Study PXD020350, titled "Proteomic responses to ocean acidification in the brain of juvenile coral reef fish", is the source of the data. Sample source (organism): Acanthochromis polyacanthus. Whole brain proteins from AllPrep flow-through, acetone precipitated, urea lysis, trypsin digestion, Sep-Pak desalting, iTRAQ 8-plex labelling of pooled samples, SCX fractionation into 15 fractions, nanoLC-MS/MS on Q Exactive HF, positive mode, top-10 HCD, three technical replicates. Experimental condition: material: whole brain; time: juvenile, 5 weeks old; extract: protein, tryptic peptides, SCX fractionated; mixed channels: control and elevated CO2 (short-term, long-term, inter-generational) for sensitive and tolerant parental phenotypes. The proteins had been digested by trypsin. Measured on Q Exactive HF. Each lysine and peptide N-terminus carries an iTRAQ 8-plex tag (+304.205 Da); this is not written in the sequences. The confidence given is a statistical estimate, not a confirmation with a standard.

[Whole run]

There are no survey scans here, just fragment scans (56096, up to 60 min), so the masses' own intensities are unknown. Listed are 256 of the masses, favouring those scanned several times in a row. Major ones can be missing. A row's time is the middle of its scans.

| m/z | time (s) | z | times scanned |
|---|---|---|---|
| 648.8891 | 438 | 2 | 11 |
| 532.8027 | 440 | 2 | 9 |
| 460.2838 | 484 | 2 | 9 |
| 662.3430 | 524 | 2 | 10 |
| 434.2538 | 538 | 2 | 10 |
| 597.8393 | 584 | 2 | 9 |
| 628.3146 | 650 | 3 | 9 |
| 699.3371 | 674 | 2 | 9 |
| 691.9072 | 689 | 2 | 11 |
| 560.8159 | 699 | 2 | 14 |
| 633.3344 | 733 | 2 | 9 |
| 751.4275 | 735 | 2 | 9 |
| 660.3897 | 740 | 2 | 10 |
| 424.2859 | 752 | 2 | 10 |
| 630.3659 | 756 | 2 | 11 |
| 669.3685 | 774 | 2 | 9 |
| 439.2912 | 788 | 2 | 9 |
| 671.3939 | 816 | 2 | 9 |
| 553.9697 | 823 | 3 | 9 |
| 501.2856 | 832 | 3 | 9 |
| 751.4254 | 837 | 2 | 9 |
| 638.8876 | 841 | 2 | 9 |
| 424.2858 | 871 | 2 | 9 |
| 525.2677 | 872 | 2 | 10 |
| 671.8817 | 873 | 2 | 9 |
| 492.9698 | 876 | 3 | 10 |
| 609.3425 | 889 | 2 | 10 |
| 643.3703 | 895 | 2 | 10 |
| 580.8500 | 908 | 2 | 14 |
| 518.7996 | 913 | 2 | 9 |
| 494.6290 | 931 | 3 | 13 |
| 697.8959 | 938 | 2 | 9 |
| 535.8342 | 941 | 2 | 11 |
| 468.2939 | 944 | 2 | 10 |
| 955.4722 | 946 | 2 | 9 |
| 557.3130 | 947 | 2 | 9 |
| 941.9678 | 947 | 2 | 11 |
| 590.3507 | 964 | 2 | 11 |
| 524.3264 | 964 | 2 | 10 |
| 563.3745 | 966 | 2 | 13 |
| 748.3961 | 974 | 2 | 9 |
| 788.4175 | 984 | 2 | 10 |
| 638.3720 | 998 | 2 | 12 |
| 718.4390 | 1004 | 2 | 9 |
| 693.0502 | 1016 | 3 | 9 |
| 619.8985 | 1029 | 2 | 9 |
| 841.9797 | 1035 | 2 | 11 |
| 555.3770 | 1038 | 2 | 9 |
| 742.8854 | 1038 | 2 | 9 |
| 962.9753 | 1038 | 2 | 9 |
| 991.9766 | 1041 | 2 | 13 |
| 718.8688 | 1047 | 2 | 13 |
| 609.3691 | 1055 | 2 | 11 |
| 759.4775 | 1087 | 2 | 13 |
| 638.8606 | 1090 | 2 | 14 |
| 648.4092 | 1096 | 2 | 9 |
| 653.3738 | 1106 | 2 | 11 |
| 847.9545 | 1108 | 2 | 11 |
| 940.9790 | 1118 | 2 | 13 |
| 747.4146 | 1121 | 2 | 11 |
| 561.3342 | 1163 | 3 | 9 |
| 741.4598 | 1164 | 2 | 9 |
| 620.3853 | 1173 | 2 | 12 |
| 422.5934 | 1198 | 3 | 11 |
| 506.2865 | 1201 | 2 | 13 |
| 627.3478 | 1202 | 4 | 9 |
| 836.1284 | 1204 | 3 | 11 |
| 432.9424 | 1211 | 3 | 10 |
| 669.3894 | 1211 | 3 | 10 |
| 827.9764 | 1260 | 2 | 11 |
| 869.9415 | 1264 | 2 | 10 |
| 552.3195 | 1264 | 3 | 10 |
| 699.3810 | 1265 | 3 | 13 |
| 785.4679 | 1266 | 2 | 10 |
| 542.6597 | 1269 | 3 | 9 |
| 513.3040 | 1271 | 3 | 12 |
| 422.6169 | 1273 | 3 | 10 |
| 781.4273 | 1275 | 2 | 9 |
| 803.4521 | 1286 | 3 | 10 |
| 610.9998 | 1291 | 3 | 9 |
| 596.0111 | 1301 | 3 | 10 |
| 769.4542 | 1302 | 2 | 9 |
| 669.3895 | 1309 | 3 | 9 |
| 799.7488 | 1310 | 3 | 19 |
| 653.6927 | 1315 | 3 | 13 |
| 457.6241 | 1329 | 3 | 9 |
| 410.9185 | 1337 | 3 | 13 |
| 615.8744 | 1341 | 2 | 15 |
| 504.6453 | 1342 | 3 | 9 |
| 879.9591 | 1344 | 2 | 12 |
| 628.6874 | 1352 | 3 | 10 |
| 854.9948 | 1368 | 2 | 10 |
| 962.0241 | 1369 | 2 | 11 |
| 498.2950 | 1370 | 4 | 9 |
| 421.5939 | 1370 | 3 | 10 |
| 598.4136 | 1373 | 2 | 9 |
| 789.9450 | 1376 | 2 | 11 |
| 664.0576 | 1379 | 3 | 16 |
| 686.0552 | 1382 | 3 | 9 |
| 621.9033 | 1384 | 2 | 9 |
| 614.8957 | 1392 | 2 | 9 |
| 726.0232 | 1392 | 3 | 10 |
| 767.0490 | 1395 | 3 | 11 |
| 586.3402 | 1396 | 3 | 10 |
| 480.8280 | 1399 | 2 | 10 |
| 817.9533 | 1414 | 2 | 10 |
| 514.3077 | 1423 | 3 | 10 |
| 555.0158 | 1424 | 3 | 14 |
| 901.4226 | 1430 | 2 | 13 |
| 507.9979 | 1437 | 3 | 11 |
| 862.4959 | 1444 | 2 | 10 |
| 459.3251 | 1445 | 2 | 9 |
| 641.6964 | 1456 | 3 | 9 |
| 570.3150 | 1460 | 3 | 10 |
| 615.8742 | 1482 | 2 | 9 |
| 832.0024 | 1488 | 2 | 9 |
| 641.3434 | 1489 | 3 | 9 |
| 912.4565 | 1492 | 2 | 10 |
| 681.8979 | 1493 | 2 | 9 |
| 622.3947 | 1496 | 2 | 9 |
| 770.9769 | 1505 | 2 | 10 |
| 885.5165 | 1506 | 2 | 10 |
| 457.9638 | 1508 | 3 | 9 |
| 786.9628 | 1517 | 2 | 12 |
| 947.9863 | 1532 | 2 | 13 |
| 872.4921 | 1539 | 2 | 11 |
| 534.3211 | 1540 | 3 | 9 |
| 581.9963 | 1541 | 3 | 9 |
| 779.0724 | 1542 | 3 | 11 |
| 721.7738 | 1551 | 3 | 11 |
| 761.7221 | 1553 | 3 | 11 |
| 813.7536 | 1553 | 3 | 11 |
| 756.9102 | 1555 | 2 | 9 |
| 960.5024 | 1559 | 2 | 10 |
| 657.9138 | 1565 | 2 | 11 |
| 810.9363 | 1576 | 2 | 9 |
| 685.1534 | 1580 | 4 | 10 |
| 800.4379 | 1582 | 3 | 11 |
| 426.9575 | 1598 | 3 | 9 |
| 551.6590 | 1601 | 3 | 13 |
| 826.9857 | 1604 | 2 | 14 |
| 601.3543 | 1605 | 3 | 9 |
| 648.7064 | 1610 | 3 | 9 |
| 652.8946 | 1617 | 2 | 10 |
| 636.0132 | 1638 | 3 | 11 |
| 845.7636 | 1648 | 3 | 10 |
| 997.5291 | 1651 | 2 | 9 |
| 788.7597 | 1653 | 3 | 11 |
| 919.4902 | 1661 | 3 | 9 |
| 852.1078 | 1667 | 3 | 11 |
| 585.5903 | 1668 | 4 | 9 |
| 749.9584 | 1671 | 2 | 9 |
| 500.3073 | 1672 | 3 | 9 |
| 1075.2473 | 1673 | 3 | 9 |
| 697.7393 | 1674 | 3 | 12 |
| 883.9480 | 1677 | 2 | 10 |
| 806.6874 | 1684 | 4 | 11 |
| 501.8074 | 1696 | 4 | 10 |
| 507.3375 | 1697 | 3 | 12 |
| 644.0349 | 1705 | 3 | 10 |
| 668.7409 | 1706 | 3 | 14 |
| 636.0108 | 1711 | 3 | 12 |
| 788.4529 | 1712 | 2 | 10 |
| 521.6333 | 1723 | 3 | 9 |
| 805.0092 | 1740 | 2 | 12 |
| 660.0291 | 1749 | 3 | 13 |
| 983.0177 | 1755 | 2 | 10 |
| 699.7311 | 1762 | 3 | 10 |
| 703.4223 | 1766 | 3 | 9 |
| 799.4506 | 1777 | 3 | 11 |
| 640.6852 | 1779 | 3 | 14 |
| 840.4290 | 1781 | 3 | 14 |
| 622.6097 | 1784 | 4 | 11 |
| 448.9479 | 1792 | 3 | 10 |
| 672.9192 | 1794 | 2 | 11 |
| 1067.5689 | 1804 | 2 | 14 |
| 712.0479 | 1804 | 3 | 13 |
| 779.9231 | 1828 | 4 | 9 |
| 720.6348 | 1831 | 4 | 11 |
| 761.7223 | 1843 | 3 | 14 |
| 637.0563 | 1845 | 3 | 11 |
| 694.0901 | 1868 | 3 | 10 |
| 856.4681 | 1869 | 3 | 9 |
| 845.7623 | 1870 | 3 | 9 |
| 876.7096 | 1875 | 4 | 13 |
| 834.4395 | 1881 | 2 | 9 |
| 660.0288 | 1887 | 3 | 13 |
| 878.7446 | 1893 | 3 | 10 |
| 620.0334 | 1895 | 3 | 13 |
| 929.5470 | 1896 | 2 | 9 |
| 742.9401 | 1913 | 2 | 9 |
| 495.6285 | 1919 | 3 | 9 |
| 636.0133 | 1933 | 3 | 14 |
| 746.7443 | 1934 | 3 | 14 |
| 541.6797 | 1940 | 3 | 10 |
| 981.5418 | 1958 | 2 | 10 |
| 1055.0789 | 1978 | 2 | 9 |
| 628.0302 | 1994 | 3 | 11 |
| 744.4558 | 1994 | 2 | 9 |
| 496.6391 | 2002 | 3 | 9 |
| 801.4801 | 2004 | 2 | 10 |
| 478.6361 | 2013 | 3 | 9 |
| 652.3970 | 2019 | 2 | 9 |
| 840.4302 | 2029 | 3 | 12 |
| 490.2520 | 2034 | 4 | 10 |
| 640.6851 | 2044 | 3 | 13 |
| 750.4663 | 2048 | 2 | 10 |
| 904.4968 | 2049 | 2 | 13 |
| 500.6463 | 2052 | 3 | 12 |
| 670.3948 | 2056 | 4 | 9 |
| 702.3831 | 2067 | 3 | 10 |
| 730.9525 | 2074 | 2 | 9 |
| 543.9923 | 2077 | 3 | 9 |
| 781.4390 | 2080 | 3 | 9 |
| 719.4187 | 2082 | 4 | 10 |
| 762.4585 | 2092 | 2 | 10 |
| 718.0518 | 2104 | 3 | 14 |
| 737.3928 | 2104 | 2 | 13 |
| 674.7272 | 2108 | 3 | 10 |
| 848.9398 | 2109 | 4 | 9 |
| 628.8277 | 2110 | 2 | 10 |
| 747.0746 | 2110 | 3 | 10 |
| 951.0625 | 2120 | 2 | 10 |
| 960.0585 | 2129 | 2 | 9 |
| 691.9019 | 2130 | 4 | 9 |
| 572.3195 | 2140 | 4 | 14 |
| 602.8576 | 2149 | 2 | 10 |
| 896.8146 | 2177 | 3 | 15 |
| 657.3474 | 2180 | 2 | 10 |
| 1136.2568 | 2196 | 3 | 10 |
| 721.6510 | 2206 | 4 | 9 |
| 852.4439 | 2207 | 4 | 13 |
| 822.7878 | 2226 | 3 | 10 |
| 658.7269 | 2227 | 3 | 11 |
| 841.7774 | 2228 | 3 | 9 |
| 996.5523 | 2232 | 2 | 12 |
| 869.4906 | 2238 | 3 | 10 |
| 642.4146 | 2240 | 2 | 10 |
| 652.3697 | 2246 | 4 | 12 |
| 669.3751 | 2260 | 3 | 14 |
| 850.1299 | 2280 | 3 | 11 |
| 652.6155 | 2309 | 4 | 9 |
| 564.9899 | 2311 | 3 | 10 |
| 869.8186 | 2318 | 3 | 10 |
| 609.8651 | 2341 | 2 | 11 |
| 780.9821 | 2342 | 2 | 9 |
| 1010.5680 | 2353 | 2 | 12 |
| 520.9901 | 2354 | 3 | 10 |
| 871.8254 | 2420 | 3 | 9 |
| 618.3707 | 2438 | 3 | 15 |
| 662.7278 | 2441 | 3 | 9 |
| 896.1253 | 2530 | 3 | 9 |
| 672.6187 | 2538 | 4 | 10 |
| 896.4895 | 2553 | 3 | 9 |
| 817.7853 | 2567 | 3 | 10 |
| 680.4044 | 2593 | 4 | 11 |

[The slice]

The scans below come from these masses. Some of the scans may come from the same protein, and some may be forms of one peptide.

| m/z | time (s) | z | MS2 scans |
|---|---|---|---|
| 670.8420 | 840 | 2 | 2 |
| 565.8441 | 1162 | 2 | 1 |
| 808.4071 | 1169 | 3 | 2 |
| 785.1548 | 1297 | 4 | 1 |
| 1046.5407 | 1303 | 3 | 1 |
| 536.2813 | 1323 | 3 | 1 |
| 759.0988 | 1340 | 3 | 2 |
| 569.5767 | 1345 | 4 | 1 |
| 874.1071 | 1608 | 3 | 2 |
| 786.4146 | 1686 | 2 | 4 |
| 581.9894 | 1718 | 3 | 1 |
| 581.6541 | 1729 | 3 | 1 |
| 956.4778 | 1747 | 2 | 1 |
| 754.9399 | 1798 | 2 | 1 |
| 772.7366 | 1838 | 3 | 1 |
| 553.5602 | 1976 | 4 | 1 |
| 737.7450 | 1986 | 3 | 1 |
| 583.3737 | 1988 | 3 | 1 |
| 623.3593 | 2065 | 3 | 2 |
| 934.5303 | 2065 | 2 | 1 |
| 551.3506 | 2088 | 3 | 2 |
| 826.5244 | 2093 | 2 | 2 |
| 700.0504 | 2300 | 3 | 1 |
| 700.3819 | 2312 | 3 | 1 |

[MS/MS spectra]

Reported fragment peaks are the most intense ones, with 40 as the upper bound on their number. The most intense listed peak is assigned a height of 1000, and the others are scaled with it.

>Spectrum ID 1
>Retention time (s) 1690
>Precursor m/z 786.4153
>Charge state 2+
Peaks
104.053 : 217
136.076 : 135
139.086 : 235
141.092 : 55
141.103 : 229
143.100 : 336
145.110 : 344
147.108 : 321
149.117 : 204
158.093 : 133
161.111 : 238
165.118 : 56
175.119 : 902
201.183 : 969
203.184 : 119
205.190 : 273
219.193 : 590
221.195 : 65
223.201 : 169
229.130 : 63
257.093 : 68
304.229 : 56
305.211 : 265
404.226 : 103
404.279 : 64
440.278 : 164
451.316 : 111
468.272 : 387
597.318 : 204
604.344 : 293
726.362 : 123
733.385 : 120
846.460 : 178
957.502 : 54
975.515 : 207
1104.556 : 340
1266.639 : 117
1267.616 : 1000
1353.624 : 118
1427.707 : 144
Fragment matches:
* 136.08 = imm Y
* 158.09 = y1-NH3
* 175.12 = y1
* 229.13 = y2-NH3
* 305.21 = intact tag
* 404.23 = y4
* 440.28 = a1
* 468.27 = b1
* 597.32 = b2
* 604.34 = y6
* 726.36 = b3
* 733.39 = y7
* 846.46 = y8
* 957.50 = y9-H2O
* 975.52 = y9
* 1104.56 = y10
What it could be:
1. YEELESLSAAR [high]
Protein: Spectrin beta chain (A0A3Q1ELG8)

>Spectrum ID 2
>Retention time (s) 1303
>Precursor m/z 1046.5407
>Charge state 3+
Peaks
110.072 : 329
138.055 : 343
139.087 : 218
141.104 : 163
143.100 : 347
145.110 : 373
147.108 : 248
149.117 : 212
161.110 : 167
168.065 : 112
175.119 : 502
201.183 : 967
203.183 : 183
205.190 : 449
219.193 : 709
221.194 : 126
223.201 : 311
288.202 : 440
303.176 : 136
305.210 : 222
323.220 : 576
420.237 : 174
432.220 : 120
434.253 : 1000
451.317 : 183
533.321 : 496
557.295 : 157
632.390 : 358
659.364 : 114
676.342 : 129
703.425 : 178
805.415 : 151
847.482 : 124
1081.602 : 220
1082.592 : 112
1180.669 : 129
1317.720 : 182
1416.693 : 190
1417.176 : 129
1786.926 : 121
Fragment matches:
* 110.07 = imm H
* 305.21 = intact tag
* 434.25 = b1
* 451.32 = y1
* 533.32 = b2
* 557.30 = b8²⁺
* 632.39 = b3
* 703.43 = b4
* 847.48 = b6
What it could be:
1. EVVAGSHELGQDYEHVTM[+15.9949]LRDK [fairly high]
Protein: Spectrin beta chain (A0A3Q1ELG8)

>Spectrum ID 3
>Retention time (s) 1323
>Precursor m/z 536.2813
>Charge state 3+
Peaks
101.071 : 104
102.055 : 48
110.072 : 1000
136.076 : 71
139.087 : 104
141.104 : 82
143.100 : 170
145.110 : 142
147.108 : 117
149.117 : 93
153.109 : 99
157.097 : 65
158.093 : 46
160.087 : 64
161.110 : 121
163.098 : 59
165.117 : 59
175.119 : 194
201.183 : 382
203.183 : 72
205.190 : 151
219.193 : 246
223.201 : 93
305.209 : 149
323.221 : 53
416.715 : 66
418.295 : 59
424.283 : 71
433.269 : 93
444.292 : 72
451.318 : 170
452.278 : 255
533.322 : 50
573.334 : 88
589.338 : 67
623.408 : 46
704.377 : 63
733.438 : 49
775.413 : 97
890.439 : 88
Fragment matches:
* 101.07 = imm Q
* 102.06 = imm E
* 110.07 = imm H
* 158.09 = y1-NH3
* 175.12 = y1
* 305.21 = intact tag
* 416.72 = b4²⁺
* 424.28 = a1
* 444.29 = y4
* 452.28 = b1
* 573.33 = y5
* 589.34 = b2
* 704.38 = y6
* 775.41 = y7
* 890.44 = y8
What it could be:
1. FHQDAMEVLGR [high]
Protein: Spectrin beta chain (A0A3Q1ELG8)

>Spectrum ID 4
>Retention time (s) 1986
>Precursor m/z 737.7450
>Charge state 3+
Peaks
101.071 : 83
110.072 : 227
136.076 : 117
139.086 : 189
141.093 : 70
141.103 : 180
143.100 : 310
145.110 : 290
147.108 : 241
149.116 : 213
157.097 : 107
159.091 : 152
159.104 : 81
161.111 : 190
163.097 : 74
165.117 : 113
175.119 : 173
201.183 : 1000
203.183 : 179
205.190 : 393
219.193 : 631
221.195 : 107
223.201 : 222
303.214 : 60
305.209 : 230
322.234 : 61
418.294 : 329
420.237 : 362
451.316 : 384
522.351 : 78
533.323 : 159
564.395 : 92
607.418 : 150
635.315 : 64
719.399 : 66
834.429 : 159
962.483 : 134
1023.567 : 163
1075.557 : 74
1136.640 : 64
Fragment matches:
* 101.07 = imm Q
* 159.09 = imm W
* 175.12 = y1
* 305.21 = intact tag
* 420.24 = b1
* 533.32 = b2
* 607.42 = y2
* 719.40 = b3
* 834.43 = b4
* 962.48 = b5
* 1023.57 = y6
* 1075.56 = b6
* 1136.64 = y7
What it could be:
1. DLWDQLIAETDKR [high]
Protein: Spectrin beta chain (A0A3Q1ELG8)

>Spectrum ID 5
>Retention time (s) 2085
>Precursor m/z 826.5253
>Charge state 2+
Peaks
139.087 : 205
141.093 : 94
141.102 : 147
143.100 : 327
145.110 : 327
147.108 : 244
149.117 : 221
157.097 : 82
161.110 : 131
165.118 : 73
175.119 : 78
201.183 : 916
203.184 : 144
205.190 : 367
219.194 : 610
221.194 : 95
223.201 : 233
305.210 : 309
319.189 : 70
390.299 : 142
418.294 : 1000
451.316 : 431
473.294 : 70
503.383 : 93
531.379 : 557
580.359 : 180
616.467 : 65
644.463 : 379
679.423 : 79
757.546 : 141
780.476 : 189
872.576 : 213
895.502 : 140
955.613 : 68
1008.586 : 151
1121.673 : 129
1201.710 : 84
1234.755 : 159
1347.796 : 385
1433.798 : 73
Fragment matches:
* 305.21 = intact tag
* 390.30 = a1
* 418.29 = b1
* 451.32 = y1
* 503.38 = a2
* 531.38 = b2
* 580.36 = y2
* 616.47 = a3
* 644.46 = b3
* 679.42 = y3
* 757.55 = b4
* 780.48 = y4
* 872.58 = b5
* 895.50 = y5
* 955.61 = b6-H2O
* 1008.59 = y6
* 1121.67 = y7
* 1234.76 = y8
What it could be:
1. LLLLDTVEK [high]
Protein: Spectrin beta chain (A0A3Q1ELG8)

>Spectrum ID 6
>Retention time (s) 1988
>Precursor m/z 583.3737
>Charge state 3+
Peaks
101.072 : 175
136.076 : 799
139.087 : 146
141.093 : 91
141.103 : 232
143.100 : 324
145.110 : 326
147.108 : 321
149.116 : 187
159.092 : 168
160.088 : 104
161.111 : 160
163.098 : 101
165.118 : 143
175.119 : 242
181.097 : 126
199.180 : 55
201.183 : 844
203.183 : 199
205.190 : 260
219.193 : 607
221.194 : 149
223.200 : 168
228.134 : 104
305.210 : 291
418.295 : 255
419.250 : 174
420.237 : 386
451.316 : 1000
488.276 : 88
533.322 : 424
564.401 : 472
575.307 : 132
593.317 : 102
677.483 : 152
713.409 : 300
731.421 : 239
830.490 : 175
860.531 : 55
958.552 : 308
Fragment matches:
* 101.07 = imm Q
* 305.21 = intact tag
* 420.24 = b1
* 451.32 = y1
* 533.32 = b2
* 564.40 = y2
* 677.48 = y3
* 713.41 = b4-H2O
* 731.42 = b4
* 830.49 = b5
* 958.55 = b6
What it could be:
1. DLPTVQLLIK [high]
Protein: Spectrin beta chain (A0A3Q1ELG8)

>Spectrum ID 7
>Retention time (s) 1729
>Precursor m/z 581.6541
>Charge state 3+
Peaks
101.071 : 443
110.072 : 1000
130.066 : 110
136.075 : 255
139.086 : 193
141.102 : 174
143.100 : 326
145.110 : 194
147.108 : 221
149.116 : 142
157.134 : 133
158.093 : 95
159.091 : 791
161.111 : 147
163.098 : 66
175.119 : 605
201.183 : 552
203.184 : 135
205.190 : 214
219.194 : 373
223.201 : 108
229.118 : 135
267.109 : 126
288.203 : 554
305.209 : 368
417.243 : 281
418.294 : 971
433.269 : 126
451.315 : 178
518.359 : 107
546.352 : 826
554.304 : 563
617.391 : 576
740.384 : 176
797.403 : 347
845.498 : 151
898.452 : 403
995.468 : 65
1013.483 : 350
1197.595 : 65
Fragment matches:
* 101.07 = imm Q
* 110.07 = imm H
* 158.09 = y1-NH3
* 159.09 = imm W
* 175.12 = y1
* 229.12 = LD internal
* 267.11 = HE internal
* 288.20 = y2
* 417.24 = y3
* 418.29 = b1
* 518.36 = a2
* 546.35 = b2
* 554.30 = y4
* 617.39 = b3
* 740.38 = y5
* 797.40 = y6
* 845.50 = b5
* 898.45 = y7
* 995.47 = y8-H2O
* 1013.48 = y8
* 1197.60 = y10
What it could be:
1. LQALDTGWHELR [high]
Protein: Spectrin beta chain (A0A3Q1ELG8)

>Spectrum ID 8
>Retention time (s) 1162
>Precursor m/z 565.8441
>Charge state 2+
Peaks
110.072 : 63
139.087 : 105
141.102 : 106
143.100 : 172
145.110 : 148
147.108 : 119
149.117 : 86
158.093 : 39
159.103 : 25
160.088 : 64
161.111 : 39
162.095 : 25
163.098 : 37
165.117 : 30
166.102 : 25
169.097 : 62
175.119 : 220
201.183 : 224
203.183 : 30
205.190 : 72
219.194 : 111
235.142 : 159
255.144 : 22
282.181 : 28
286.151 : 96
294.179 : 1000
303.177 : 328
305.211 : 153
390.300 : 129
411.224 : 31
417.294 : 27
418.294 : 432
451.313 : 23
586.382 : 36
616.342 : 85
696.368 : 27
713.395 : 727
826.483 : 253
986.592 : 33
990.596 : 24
Fragment matches:
* 158.09 = y1-NH3
* 175.12 = y1
* 282.18 = PAI internal
* 286.15 = y2-NH3
* 303.18 = y2
* 305.21 = intact tag
* 390.30 = a1
* 411.22 = PAIE internal
* 418.29 = b1
* 586.38 = b3
* 616.34 = y5
* 696.37 = y6-NH3
* 713.40 = y6
What it could be:
1. LPAIEQR [fairly high]
Protein: Spectrin beta chain (A0A3Q1ELG8)

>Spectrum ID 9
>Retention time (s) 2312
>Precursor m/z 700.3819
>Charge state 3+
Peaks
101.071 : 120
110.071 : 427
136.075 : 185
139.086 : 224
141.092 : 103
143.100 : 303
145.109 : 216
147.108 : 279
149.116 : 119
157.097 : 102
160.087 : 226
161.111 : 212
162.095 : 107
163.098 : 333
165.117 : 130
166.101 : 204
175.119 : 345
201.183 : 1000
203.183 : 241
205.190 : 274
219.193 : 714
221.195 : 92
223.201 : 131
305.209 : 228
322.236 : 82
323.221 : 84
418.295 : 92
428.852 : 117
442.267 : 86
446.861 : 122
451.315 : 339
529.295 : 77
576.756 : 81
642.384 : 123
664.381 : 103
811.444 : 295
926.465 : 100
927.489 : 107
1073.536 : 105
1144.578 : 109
Fragment matches:
* 101.07 = imm Q
* 110.07 = imm H
* 175.12 = y1
* 305.21 = intact tag
* 442.27 = b1
* 529.30 = b2
* 642.38 = b3
* 664.38 = y5
* 811.44 = y6
* 926.47 = y7
* 1073.54 = y8
* 1144.58 = y9
What it could be:
1. HSLLAQAFDFQTFLR picked at isotope +1 [fairly high]
2. HSLLAQ[+0.9840]AFDFQTFLR [very low]
The 1 Da shift has two readings: isotope or deamidation.
Protein: Spectrin beta chain (A0A3Q1ELG8)

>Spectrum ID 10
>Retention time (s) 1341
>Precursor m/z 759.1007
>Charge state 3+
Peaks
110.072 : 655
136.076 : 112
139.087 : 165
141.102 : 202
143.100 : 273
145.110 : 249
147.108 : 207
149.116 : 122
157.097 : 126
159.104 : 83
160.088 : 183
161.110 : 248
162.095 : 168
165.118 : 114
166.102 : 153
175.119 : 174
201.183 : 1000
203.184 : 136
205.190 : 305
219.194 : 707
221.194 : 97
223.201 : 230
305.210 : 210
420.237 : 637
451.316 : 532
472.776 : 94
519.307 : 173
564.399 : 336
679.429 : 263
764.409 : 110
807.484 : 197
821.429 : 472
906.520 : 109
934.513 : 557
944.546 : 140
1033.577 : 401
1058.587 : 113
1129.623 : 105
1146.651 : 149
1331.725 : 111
Fragment matches:
* 110.07 = imm H
* 305.21 = intact tag
* 420.24 = b1
* 451.32 = y1
* 472.78 = y5²⁺
* 519.31 = b2
* 564.40 = y2
* 679.43 = y3
* 764.41 = b5
* 807.48 = y4
* 821.43 = b6
* 906.52 = a7
* 934.51 = b7
* 944.55 = y5
* 1033.58 = b8
* 1058.59 = y6
* 1129.62 = y7
* 1146.65 = b9
* 1331.73 = b11
What it could be:
1. DVSSAGLVIANHQDIK [high]
Protein: Spectrin beta chain (A0A3Q1ELG8)

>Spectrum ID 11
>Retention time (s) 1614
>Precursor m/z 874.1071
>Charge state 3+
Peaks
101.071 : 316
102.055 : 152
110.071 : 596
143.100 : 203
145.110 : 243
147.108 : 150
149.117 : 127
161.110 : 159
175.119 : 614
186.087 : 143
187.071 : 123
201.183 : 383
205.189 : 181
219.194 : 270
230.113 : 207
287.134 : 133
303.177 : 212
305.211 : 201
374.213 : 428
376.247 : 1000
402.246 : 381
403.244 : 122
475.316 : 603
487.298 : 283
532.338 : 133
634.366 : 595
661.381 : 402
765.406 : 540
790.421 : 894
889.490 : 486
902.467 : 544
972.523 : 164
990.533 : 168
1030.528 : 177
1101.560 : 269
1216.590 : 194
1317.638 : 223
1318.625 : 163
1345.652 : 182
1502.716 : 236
Fragment matches:
* 101.07 = imm Q
* 102.06 = imm E
* 110.07 = imm H
* 175.12 = y1
* 186.09 = QG internal
* 187.07 = GE internal
* 230.11 = TQ internal
* 287.13 = TQG internal
* 303.18 = y2
* 305.21 = intact tag
* 374.21 = y3
* 376.25 = b1
* 475.32 = b2
* 487.30 = y4
* 532.34 = b3
* 634.37 = y5
* 661.38 = b4
* 765.41 = y6
* 790.42 = b5
* 889.49 = b6
* 902.47 = y7
* 972.52 = b7-H2O
* 990.53 = b7
* 1030.53 = y8
* 1101.56 = y9
* 1216.59 = y10
* 1317.64 = y11
* 1502.72 = y13
What it could be:
1. AVGEEVTQGQTDAQHMFLAQR [high]
Protein: Spectrin beta chain (A0A3Q1ELG8)

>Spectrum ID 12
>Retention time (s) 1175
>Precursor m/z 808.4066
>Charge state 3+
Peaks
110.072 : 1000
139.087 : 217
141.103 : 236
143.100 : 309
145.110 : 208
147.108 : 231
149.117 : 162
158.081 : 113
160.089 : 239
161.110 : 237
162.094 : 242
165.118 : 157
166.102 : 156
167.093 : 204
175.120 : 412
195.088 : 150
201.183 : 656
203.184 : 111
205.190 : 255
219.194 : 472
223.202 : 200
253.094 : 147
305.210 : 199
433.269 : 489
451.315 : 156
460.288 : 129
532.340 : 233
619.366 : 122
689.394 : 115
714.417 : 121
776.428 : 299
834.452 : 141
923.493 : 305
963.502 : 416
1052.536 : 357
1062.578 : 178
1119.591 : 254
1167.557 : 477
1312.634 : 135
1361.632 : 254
Fragment matches:
* 110.07 = imm H
* 167.09 = GH-CO internal
* 175.12 = y1
* 195.09 = GH internal
* 253.09 = HD internal
* 305.21 = intact tag
* 433.27 = b1
* 460.29 = y4
* 532.34 = b2
* 619.37 = b3
* 689.39 = y6
* 776.43 = y7
* 834.45 = b5
* 923.49 = y8
* 963.50 = b6
* 1052.54 = y9
* 1062.58 = b7
* 1119.59 = b8
* 1167.56 = y10
* 1361.63 = y12
What it could be:
1. QVSSQEVGHDEFSTQTLAR [high]
Protein: Spectrin beta chain (A0A3Q1ELG8)

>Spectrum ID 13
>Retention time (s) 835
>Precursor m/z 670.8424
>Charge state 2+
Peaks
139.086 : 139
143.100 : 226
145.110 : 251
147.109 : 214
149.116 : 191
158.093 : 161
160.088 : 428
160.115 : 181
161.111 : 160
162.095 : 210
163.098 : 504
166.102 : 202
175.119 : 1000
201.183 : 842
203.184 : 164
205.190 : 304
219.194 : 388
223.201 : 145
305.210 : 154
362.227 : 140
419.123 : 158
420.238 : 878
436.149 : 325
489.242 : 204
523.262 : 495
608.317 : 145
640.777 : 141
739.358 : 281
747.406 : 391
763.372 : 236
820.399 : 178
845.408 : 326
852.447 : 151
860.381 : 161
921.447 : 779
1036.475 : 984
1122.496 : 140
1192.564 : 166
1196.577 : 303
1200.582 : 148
Fragment matches:
* 158.09 = y1-NH3
* 175.12 = y1
* 420.24 = b1
* 489.24 = y4
* 608.32 = b3
* 739.36 = b4
* 820.40 = y7
* 852.45 = b5
* 921.45 = y8
What it could be:
1. DTSMIGQER [high]
Protein: Spectrin beta chain (A0A3Q1ELG8)

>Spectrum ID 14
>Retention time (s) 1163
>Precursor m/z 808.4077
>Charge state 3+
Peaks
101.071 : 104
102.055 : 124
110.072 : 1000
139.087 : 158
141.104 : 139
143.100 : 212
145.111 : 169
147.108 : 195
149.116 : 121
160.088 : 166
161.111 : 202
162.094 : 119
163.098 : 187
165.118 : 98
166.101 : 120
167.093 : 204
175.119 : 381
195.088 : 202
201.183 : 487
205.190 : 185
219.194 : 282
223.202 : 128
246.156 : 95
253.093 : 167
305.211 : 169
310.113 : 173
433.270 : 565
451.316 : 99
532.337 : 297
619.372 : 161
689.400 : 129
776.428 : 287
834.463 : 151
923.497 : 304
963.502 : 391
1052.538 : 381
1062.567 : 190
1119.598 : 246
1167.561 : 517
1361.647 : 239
The same precursor as scan 12 and at about the same time. The peaks in common include that scan's b8, y1, y6, y7, y8, y9, y10 and y12.
Fragment matches:
* 101.07 = imm Q
* 102.06 = imm E
* 110.07 = imm H
* 167.09 = GH-CO internal
* 175.12 = y1
* 195.09 = GH internal
* 246.16 = y2
* 253.09 = HD internal
* 305.21 = intact tag
* 310.11 = GHD internal
* 433.27 = b1
* 532.34 = b2
* 619.37 = b3
* 689.40 = y6
* 776.43 = y7
* 834.46 = b5
* 923.50 = y8
* 963.50 = b6
* 1052.54 = y9
* 1062.57 = b7
* 1119.60 = b8
* 1167.56 = y10
* 1361.65 = y12
What it could be:
1. QVSSQEVGHDEFSTQTLAR [high]
Protein: Spectrin beta chain (A0A3Q1ELG8)

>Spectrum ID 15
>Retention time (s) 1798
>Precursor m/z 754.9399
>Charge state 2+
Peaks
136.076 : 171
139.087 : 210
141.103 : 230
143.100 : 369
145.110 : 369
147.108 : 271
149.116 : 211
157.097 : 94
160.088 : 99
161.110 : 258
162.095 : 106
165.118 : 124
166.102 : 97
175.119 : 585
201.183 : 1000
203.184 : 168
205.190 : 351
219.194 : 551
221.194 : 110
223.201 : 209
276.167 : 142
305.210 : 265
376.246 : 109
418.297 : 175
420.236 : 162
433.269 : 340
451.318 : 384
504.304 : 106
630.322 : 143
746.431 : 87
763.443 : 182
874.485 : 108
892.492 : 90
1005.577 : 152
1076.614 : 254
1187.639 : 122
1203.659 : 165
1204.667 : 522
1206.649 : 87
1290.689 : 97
Fragment matches:
* 136.08 = imm Y
* 175.12 = y1
* 305.21 = intact tag
* 433.27 = b1
* 504.30 = b2
* 746.43 = b4
* 763.44 = y7
* 874.49 = b6
* 892.49 = y8
* 1005.58 = y9
* 1076.61 = y10
What it could be:
1. QALEGALALYR [high]
Protein: Spectrin beta chain (A0A3Q1ELG8)

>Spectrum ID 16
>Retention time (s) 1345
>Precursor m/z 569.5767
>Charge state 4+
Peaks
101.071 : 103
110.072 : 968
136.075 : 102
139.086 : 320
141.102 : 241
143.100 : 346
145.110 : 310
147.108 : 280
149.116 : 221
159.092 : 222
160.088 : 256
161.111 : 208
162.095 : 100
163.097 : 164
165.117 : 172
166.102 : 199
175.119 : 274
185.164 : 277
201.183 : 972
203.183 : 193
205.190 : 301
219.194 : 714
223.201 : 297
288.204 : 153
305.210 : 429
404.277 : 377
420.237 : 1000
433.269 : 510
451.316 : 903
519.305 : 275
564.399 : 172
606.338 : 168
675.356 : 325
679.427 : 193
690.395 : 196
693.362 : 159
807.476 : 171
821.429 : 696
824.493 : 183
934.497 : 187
The same neutral mass as scan 10, in a different charge state and at about the same time. Shared peaks include scan 10's b1, b2, b6, b7, y1, y2, y3 and y4.
Fragment matches:
* 101.07 = imm Q
* 110.07 = imm H
* 305.21 = intact tag
* 420.24 = b1
* 451.32 = y1
* 519.31 = b2
* 564.40 = y2
* 606.34 = b3
* 675.36 = b4-H2O
* 679.43 = y3
* 693.36 = b4
* 807.48 = y4
* 821.43 = b6
* 934.50 = b7
What it could be:
1. DVSSAGLVIANHQDIK [high]
Protein: Spectrin beta chain (A0A3Q1ELG8)

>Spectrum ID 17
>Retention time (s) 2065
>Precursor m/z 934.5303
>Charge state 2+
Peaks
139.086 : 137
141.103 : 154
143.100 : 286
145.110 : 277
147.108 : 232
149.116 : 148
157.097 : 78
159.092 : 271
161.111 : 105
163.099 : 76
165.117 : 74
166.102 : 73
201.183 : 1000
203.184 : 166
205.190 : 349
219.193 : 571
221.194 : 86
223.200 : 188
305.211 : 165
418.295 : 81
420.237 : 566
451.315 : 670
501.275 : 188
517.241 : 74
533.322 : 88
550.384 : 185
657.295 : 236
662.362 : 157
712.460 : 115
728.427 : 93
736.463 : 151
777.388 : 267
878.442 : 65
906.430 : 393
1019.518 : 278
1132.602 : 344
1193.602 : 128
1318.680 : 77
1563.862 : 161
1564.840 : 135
Fragment matches:
* 159.09 = imm W
* 305.21 = intact tag
* 420.24 = b1
* 451.32 = y1
* 533.32 = b2
* 550.38 = y2
* 662.36 = b3
* 736.46 = y3
* 777.39 = b4
* 878.44 = a5
* 906.43 = b5
* 1019.52 = b6
* 1132.60 = b7
* 1318.68 = b8
What it could be:
1. DLEDEILWVK [high]
Protein: Spectrin beta chain (A0A3Q1ELG8)

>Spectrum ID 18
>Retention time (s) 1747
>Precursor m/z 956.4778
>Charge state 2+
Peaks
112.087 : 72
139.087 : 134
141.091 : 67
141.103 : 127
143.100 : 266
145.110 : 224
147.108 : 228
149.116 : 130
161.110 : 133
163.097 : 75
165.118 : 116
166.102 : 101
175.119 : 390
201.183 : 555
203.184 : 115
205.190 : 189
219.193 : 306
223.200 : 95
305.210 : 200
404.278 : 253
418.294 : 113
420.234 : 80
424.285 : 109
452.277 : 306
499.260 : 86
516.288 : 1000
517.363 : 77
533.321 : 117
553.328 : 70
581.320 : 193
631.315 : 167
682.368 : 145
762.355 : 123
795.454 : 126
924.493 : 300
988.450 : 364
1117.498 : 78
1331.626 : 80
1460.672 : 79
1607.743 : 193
Fragment matches:
* 112.09 = imm R-NH3
* 175.12 = y1
* 305.21 = intact tag
* 424.29 = a1
* 452.28 = b1
* 499.26 = y5-NH3
* 516.29 = y5
* 553.33 = a2
* 581.32 = b2
* 631.32 = y6
* 682.37 = b3
* 762.36 = y7
* 795.45 = b4
* 924.49 = b5
* 988.45 = y9
* 1117.50 = y10
* 1331.63 = y12
* 1460.67 = y13
What it could be:
1. FETLEPEMN[+0.9840]NVGAR [high]
Protein: Spectrin beta chain (A0A3Q1ELG8)

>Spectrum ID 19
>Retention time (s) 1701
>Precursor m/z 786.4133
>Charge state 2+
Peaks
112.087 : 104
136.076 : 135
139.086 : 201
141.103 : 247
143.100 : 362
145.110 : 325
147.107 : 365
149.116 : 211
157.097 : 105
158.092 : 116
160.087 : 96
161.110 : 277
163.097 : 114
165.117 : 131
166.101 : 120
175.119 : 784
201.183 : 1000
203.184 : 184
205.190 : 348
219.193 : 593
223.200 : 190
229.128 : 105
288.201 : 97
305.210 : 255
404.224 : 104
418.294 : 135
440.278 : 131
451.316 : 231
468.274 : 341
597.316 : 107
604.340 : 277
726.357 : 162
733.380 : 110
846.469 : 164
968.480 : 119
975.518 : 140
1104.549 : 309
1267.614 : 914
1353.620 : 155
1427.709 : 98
Same precursor as scan 1 and at about the same time. Recurring here: scan 1's b3, y1, y4, y6, y7, y8, y9 and y10.
Fragment matches:
* 112.09 = imm R-NH3
* 136.08 = imm Y
* 158.09 = y1-NH3
* 175.12 = y1
* 229.13 = y2-NH3
* 305.21 = intact tag
* 404.22 = y4
* 440.28 = a1
* 468.27 = b1
* 597.32 = b2
* 604.34 = y6
* 726.36 = b3
* 733.38 = y7
* 846.47 = y8
* 968.48 = b5
* 975.52 = y9
* 1104.55 = y10
What it could be:
1. YEELESLSAAR [high]
Protein: Spectrin beta chain (A0A3Q1ELG8)

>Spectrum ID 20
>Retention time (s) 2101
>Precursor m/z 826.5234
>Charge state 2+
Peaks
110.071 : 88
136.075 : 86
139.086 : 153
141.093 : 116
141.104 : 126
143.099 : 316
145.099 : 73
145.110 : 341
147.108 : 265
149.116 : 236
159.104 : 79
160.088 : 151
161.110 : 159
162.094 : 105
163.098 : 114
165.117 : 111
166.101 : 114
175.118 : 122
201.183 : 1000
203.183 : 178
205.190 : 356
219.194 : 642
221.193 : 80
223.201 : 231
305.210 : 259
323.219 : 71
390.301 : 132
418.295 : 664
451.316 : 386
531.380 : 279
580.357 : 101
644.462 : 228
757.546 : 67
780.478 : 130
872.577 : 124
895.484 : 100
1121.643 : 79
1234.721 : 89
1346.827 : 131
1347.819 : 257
The same precursor as scan 5 and at about the same time. Recurring here: that scan's b1, b2, b3, b4, b5, y1, y2 and y4.
Fragment matches:
* 305.21 = intact tag
* 390.30 = a1
* 418.30 = b1
* 451.32 = y1
* 531.38 = b2
* 580.36 = y2
* 644.46 = b3
* 757.55 = b4
* 780.48 = y4
* 872.58 = b5
What it could be:
1. LLLLDTVEK [high]
Protein: Spectrin beta chain (A0A3Q1ELG8)

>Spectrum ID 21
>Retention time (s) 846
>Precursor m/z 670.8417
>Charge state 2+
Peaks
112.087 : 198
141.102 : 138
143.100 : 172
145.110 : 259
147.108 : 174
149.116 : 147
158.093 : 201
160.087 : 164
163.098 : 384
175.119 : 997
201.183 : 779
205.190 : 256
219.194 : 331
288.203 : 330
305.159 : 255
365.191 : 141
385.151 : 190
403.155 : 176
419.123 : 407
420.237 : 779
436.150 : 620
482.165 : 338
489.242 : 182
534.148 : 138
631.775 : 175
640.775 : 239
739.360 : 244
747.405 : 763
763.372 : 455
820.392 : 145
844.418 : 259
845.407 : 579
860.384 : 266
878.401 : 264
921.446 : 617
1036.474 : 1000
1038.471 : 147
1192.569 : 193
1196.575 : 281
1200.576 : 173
The same precursor as scan 13 and at about the same time. The peaks in common include scan 13's b1, b4, y1, y4, y7 and y8.
Fragment matches:
* 112.09 = imm R-NH3
* 158.09 = y1-NH3
* 175.12 = y1
* 420.24 = b1
* 489.24 = y4
* 739.36 = b4
* 820.39 = y7
* 921.45 = y8
What it could be:
1. DTSMIGQER [high]
Protein: Spectrin beta chain (A0A3Q1ELG8)

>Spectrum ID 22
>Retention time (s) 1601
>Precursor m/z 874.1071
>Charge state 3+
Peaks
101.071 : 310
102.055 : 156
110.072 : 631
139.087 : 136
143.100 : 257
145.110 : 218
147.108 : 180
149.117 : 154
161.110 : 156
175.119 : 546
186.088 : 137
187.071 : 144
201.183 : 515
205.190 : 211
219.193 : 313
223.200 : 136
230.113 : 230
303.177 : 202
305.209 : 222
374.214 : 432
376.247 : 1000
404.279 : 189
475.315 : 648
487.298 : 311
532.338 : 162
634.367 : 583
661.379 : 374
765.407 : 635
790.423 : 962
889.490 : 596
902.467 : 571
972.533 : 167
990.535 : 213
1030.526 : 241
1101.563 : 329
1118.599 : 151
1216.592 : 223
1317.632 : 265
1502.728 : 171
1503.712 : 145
The same precursor as scan 11 and at about the same time. The peaks in common include scan 11's y5, y6, y7, y8, y9, y10, y11 and y13.
Fragment matches:
* 101.07 = imm Q
* 102.06 = imm E
* 110.07 = imm H
* 175.12 = y1
* 186.09 = QG internal
* 187.07 = GE internal
* 230.11 = TQ internal
* 303.18 = y2
* 374.21 = y3
* 376.25 = b1
* 475.32 = b2
* 487.30 = y4
* 532.34 = b3
* 634.37 = y5
* 661.38 = b4
* 765.41 = y6
* 790.42 = b5
* 889.49 = b6
* 902.47 = y7
* 972.53 = b7-H2O
* 990.54 = b7
* 1030.53 = y8
* 1101.56 = y9
* 1118.60 = b8
* 1216.59 = y10
* 1317.63 = y11
* 1502.73 = y13
What it could be:
1. AVGEEVTQGQTDAQHMFLAQR [high]
Protein: Spectrin beta chain (A0A3Q1ELG8)

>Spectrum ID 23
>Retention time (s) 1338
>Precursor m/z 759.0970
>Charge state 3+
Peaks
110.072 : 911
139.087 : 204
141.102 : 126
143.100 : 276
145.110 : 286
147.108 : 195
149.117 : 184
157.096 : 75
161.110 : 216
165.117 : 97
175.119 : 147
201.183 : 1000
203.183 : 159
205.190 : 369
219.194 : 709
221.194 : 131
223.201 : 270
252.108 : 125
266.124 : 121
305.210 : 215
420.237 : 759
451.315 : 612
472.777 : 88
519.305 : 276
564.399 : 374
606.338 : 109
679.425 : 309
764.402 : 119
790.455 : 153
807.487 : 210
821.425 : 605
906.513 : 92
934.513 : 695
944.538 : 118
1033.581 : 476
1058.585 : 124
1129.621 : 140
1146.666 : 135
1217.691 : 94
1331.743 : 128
The same neutral mass as scan 16, at another charge and at about the same time. Recurring here: scan 16's b2, b3, b6, b7, y1, y2, y3 and y4.
Fragment matches:
* 110.07 = imm H
* 252.11 = NH internal
* 266.12 = HQ internal
* 305.21 = intact tag
* 420.24 = b1
* 451.32 = y1
* 472.78 = y5²⁺
* 519.31 = b2
* 564.40 = y2
* 606.34 = b3
* 679.43 = y3
* 764.40 = b5
* 790.46 = y4-NH3
* 807.49 = y4
* 821.43 = b6
* 906.51 = a7
* 934.51 = b7
* 944.54 = y5
* 1033.58 = b8
* 1058.59 = y6
* 1129.62 = y7
* 1146.67 = b9
* 1217.69 = b10
* 1331.74 = b11
What it could be:
1. DVSSAGLVIANHQDIK [high]
Protein: Spectrin beta chain (A0A3Q1ELG8)

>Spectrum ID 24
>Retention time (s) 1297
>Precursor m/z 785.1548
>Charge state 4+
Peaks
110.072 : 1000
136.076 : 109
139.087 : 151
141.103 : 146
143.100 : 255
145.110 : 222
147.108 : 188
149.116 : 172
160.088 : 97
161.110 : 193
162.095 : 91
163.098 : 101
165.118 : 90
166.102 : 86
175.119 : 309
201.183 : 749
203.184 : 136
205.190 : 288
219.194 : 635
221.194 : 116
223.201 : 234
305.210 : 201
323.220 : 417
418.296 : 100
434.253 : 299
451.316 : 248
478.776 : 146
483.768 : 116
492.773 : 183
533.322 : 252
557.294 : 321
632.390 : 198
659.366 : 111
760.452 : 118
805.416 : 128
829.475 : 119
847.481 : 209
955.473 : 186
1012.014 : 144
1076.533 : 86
Same neutral mass as scan 2, in a different charge state and at about the same time. The peaks in common include scan 2's b1, b2, b3, b6, b8²⁺ and y1.
Fragment matches:
* 110.07 = imm H
* 136.08 = imm Y
* 305.21 = intact tag
* 434.25 = b1
* 451.32 = y1
* 483.77 = b7-H2O²⁺
* 492.77 = b7²⁺
* 533.32 = b2
* 557.29 = b8²⁺
* 632.39 = b3
* 760.45 = b5
* 829.48 = b6-H2O
* 847.48 = b6
What it could be:
1. EVVAGSHELGQDYEHVTM[+15.9949]LRDK [fairly high]
Protein: Spectrin beta chain (A0A3Q1ELG8)

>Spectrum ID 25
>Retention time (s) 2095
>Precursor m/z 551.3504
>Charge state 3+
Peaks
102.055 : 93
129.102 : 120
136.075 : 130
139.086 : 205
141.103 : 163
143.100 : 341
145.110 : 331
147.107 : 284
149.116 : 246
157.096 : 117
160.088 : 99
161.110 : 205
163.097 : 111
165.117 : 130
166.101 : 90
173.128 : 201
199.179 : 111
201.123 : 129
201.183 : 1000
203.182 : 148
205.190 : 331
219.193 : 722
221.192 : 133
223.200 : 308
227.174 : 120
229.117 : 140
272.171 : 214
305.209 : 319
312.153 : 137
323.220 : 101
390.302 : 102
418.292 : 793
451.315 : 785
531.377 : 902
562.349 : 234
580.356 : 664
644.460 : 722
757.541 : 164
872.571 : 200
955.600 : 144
Same neutral mass as scan 20, in a different charge state and at about the same time. Recurring here: scan 20's b1, b2, b3, b4, b5, y1 and y2.
Fragment matches:
* 102.06 = imm E
* 173.13 = TV-CO internal
* 199.18 = LL-CO internal
* 201.12 = TV internal
* 227.17 = LL internal
* 229.12 = LD internal
* 305.21 = intact tag
* 390.30 = a1
* 418.29 = b1
* 451.32 = y1
* 531.38 = b2
* 562.35 = y2-H2O
* 580.36 = y2
* 644.46 = b3
* 757.54 = b4
* 872.57 = b5
* 955.60 = b6-H2O
What it could be:
1. LLLLDTVEK [high]
Protein: Spectrin beta chain (A0A3Q1ELG8)

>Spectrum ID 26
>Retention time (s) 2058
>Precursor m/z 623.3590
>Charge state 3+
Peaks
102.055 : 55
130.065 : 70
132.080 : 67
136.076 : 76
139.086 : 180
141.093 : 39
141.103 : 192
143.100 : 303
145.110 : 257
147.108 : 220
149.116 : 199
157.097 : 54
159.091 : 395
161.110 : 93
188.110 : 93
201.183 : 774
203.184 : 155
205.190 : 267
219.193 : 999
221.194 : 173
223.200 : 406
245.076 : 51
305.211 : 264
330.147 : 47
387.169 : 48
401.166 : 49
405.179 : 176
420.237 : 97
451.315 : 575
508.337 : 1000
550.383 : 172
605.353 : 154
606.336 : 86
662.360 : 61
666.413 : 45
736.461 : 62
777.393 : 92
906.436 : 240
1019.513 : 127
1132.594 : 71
The same neutral mass as scan 17, at another charge and at about the same time. Recurring here: scan 17's b3, b4, b5, b6, b7, y1, y2 and y3.
Fragment matches:
* 102.06 = imm E
* 159.09 = imm W
* 305.21 = intact tag
* 420.24 = b1
* 451.32 = y1
* 550.38 = y2
* 662.36 = b3
* 736.46 = y3
* 777.39 = b4
* 906.44 = b5
* 1019.51 = b6
* 1132.59 = b7
What it could be:
1. DLEDEILWVK [high]
Protein: Spectrin beta chain (A0A3Q1ELG8)

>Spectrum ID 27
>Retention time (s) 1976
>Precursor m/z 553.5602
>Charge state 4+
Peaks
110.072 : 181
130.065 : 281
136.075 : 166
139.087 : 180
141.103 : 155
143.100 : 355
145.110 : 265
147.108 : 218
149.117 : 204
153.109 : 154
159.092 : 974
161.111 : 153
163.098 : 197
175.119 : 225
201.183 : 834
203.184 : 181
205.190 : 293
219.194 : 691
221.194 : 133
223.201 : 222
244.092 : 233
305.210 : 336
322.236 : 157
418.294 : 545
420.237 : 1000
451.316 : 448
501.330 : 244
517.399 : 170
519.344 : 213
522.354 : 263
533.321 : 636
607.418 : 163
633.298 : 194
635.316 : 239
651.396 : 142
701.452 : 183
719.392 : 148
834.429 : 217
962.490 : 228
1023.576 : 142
The same neutral mass as scan 4, in a different charge state and at about the same time. The peaks in common include scan 4's b1, b2, b3, b4, b5, y1, y2 and y6.
Fragment matches:
* 159.09 = imm W
* 175.12 = y1
* 305.21 = intact tag
* 420.24 = b1
* 533.32 = b2
* 607.42 = y2
* 719.39 = b3
* 834.43 = b4
* 962.49 = b5
* 1023.58 = y6
What it could be:
1. DLWDQLIAETDKR [high]
Protein: Spectrin beta chain (A0A3Q1ELG8)

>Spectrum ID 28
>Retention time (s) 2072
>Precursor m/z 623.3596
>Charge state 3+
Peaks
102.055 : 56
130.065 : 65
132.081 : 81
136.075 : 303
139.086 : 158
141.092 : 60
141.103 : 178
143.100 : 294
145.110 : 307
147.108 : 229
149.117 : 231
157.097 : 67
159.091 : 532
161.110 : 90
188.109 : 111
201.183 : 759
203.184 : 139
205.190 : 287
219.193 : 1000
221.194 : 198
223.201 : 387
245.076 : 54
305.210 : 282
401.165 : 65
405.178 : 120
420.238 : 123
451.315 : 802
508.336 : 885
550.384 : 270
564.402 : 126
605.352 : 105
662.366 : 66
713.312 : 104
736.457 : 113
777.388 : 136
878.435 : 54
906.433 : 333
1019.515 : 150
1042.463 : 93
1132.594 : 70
Same precursor as scan 26 and at about the same time. The peaks in common include that scan's b3, b4, b5, b6, b7, y1, y2 and y3.
Fragment matches:
* 102.06 = imm E
* 159.09 = imm W
* 305.21 = intact tag
* 420.24 = b1
* 451.32 = y1
* 550.38 = y2
* 662.37 = b3
* 736.46 = y3
* 777.39 = b4
* 878.44 = a5
* 906.43 = b5
* 1019.52 = b6
* 1132.59 = b7
What it could be:
1. DLEDEILWVK [high]
Protein: Spectrin beta chain (A0A3Q1ELG8)

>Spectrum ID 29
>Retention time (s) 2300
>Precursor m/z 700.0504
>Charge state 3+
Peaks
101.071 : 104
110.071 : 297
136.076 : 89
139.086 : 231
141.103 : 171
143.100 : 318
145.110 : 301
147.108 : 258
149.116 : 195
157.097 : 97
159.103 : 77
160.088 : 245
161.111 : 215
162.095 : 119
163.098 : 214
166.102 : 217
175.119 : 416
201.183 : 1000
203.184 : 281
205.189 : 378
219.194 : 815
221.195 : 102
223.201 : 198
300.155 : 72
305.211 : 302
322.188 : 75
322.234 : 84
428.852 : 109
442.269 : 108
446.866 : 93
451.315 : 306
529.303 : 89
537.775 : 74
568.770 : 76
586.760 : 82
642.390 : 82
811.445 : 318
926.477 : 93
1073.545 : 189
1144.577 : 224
Fragment matches:
* 101.07 = imm Q
* 110.07 = imm H
* 175.12 = y1
* 305.21 = intact tag
* 442.27 = b1
* 529.30 = b2
* 642.39 = b3
* 811.45 = y6
* 926.48 = y7
* 1073.55 = y8
* 1144.58 = y9
What it could be:
1. HSLLAQAFDFQTFLR [high]
Protein: Spectrin beta chain (A0A3Q1ELG8)

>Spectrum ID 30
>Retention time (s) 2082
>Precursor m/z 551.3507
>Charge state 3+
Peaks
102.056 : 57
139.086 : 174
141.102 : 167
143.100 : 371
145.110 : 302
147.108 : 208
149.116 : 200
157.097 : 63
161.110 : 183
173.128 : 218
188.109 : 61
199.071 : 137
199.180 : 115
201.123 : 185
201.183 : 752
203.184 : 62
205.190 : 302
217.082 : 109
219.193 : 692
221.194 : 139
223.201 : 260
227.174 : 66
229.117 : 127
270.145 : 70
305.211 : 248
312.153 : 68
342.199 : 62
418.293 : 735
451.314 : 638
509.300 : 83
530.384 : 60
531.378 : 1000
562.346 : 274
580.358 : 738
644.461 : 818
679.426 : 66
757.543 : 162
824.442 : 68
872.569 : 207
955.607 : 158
The same precursor as scan 25 and at about the same time. Recurring here: scan 25's b1, b2, b3, b4, b5, y1 and y2.
Fragment matches:
* 102.06 = imm E
* 173.13 = TV-CO internal
* 199.07 = DT-H2O internal
* 199.18 = LL-CO internal
* 201.12 = TV internal
* 217.08 = DT internal
* 227.17 = LL internal
* 229.12 = LD internal
* 305.21 = intact tag
* 342.20 = LLD internal
* 418.29 = b1
* 451.31 = y1
* 531.38 = b2
* 562.35 = y2-H2O
* 580.36 = y2
* 644.46 = b3
* 679.43 = y3
* 757.54 = b4
* 872.57 = b5
* 955.61 = b6-H2O
What it could be:
1. LLLLDTVEK [high]
Protein: Spectrin beta chain (A0A3Q1ELG8)

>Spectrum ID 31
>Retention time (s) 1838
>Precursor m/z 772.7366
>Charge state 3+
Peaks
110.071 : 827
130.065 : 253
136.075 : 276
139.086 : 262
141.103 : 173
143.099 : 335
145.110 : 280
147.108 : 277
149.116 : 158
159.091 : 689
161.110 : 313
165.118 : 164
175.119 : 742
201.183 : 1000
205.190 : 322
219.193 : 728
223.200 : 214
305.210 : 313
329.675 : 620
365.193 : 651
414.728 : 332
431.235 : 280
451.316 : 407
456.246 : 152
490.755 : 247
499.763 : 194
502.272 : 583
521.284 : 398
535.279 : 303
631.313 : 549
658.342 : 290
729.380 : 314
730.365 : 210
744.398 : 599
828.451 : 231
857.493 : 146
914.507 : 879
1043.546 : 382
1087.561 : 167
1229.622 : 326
Fragment matches:
* 110.07 = imm H
* 159.09 = imm W
* 175.12 = y1
* 305.21 = intact tag
* 329.68 = b3²⁺
* 365.19 = b4²⁺
* 414.73 = b5²⁺
* 431.24 = y4
* 456.25 = b6-H2O²⁺
* 499.76 = b7-H2O²⁺
* 502.27 = y5
* 521.28 = b2
* 535.28 = b8-H2O²⁺
* 631.31 = y6
* 658.34 = b3
* 729.38 = b4
* 730.37 = b11²⁺
* 744.40 = y7
* 828.45 = b5
* 857.49 = y8
* 914.51 = y9
* 1043.55 = y10
* 1087.56 = b8
* 1229.62 = y11
What it could be:
1. SEHAVTSAWEGLLEAGQAR [high]
Protein: Spectrin beta chain (A0A3Q1ELG8)

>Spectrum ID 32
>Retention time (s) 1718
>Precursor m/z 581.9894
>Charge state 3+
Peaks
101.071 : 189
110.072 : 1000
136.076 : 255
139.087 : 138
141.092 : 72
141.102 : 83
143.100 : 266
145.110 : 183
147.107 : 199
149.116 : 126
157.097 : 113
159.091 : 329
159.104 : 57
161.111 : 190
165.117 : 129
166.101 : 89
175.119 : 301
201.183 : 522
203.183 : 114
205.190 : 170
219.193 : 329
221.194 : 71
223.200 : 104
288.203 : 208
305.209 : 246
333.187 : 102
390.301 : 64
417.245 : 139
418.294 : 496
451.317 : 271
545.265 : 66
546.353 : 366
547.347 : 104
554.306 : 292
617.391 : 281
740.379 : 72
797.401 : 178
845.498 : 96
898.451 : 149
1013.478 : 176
Fragment matches:
* 101.07 = imm Q
* 110.07 = imm H
* 159.09 = imm W
* 175.12 = y1
* 288.20 = y2
* 390.30 = a1
* 417.25 = y3
* 418.29 = b1
* 546.35 = b2
* 554.31 = y4
* 617.39 = b3
* 740.38 = y5
* 797.40 = y6
* 845.50 = b5
* 898.45 = y7
* 1013.48 = y8
What it could be:
1. LQALDTGWHELR picked at isotope +1 [high]
Protein: Spectrin beta chain (A0A3Q1ELG8)

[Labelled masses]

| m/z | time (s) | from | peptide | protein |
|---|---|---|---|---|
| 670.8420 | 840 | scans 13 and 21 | DTSMIGQER | Spectrin beta chain (A0A3Q1ELG8) |
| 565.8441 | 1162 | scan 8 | LPAIEQR | Spectrin beta chain (A0A3Q1ELG8) |
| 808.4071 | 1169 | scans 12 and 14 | QVSSQEVGHDEFSTQTLAR | Spectrin beta chain (A0A3Q1ELG8) |
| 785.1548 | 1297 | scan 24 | EVVAGSHELGQDYEHVTM[+15.9949]LRDK | Spectrin beta chain (A0A3Q1ELG8) |
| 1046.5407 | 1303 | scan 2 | EVVAGSHELGQDYEHVTM[+15.9949]LRDK | Spectrin beta chain (A0A3Q1ELG8) |
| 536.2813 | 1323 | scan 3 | FHQDAMEVLGR | Spectrin beta chain (A0A3Q1ELG8) |
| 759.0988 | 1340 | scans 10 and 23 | DVSSAGLVIANHQDIK | Spectrin beta chain (A0A3Q1ELG8) |
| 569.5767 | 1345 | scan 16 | DVSSAGLVIANHQDIK | Spectrin beta chain (A0A3Q1ELG8) |
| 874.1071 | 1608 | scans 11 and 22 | AVGEEVTQGQTDAQHMFLAQR | Spectrin beta chain (A0A3Q1ELG8) |
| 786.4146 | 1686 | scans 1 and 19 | YEELESLSAAR | Spectrin beta chain (A0A3Q1ELG8) |
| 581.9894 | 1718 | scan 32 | LQALDTGWHELR picked at isotope +1 | Spectrin beta chain (A0A3Q1ELG8) |
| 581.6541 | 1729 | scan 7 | LQALDTGWHELR | Spectrin beta chain (A0A3Q1ELG8) |
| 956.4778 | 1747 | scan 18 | FETLEPEMN[+0.9840]NVGAR | Spectrin beta chain (A0A3Q1ELG8) |
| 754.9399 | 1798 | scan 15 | QALEGALALYR | Spectrin beta chain (A0A3Q1ELG8) |
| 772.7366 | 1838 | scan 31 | SEHAVTSAWEGLLEAGQAR | Spectrin beta chain (A0A3Q1ELG8) |
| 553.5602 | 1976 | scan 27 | DLWDQLIAETDKR | Spectrin beta chain (A0A3Q1ELG8) |
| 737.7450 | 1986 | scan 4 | DLWDQLIAETDKR | Spectrin beta chain (A0A3Q1ELG8) |
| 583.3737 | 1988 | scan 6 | DLPTVQLLIK | Spectrin beta chain (A0A3Q1ELG8) |
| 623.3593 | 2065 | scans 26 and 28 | DLEDEILWVK | Spectrin beta chain (A0A3Q1ELG8) |
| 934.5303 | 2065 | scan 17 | DLEDEILWVK | Spectrin beta chain (A0A3Q1ELG8) |
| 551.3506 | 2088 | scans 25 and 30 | LLLLDTVEK | Spectrin beta chain (A0A3Q1ELG8) |
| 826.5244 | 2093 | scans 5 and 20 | LLLLDTVEK | Spectrin beta chain (A0A3Q1ELG8) |
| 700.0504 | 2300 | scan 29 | HSLLAQAFDFQTFLR | Spectrin beta chain (A0A3Q1ELG8) |
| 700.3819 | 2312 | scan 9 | HSLLAQAFDFQTFLR picked at isotope +1 | Spectrin beta chain (A0A3Q1ELG8) |

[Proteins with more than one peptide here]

- Scans 1, 2, 3, 4, 5, 6, 7, 8, 9, 10, 11, 12, 13, 14, 15, 16, 17, 18, 19, 20, 21, 22, 23, 24, 25, 26, 27, 28, 29, 30, 31 and 32: 17 peptides of Spectrin beta chain (A0A3Q1ELG8). These scans cover residues 766-784, 824-841, 843-853, 891-904, 1123-1155, 1162-1176, 1493-1502, 1516-1525, 1571-1583, 1717-1738, 1745-1753, 1809-1819, 1884-1902, 1904-1912 and 1941-1956 of its 2342 residues.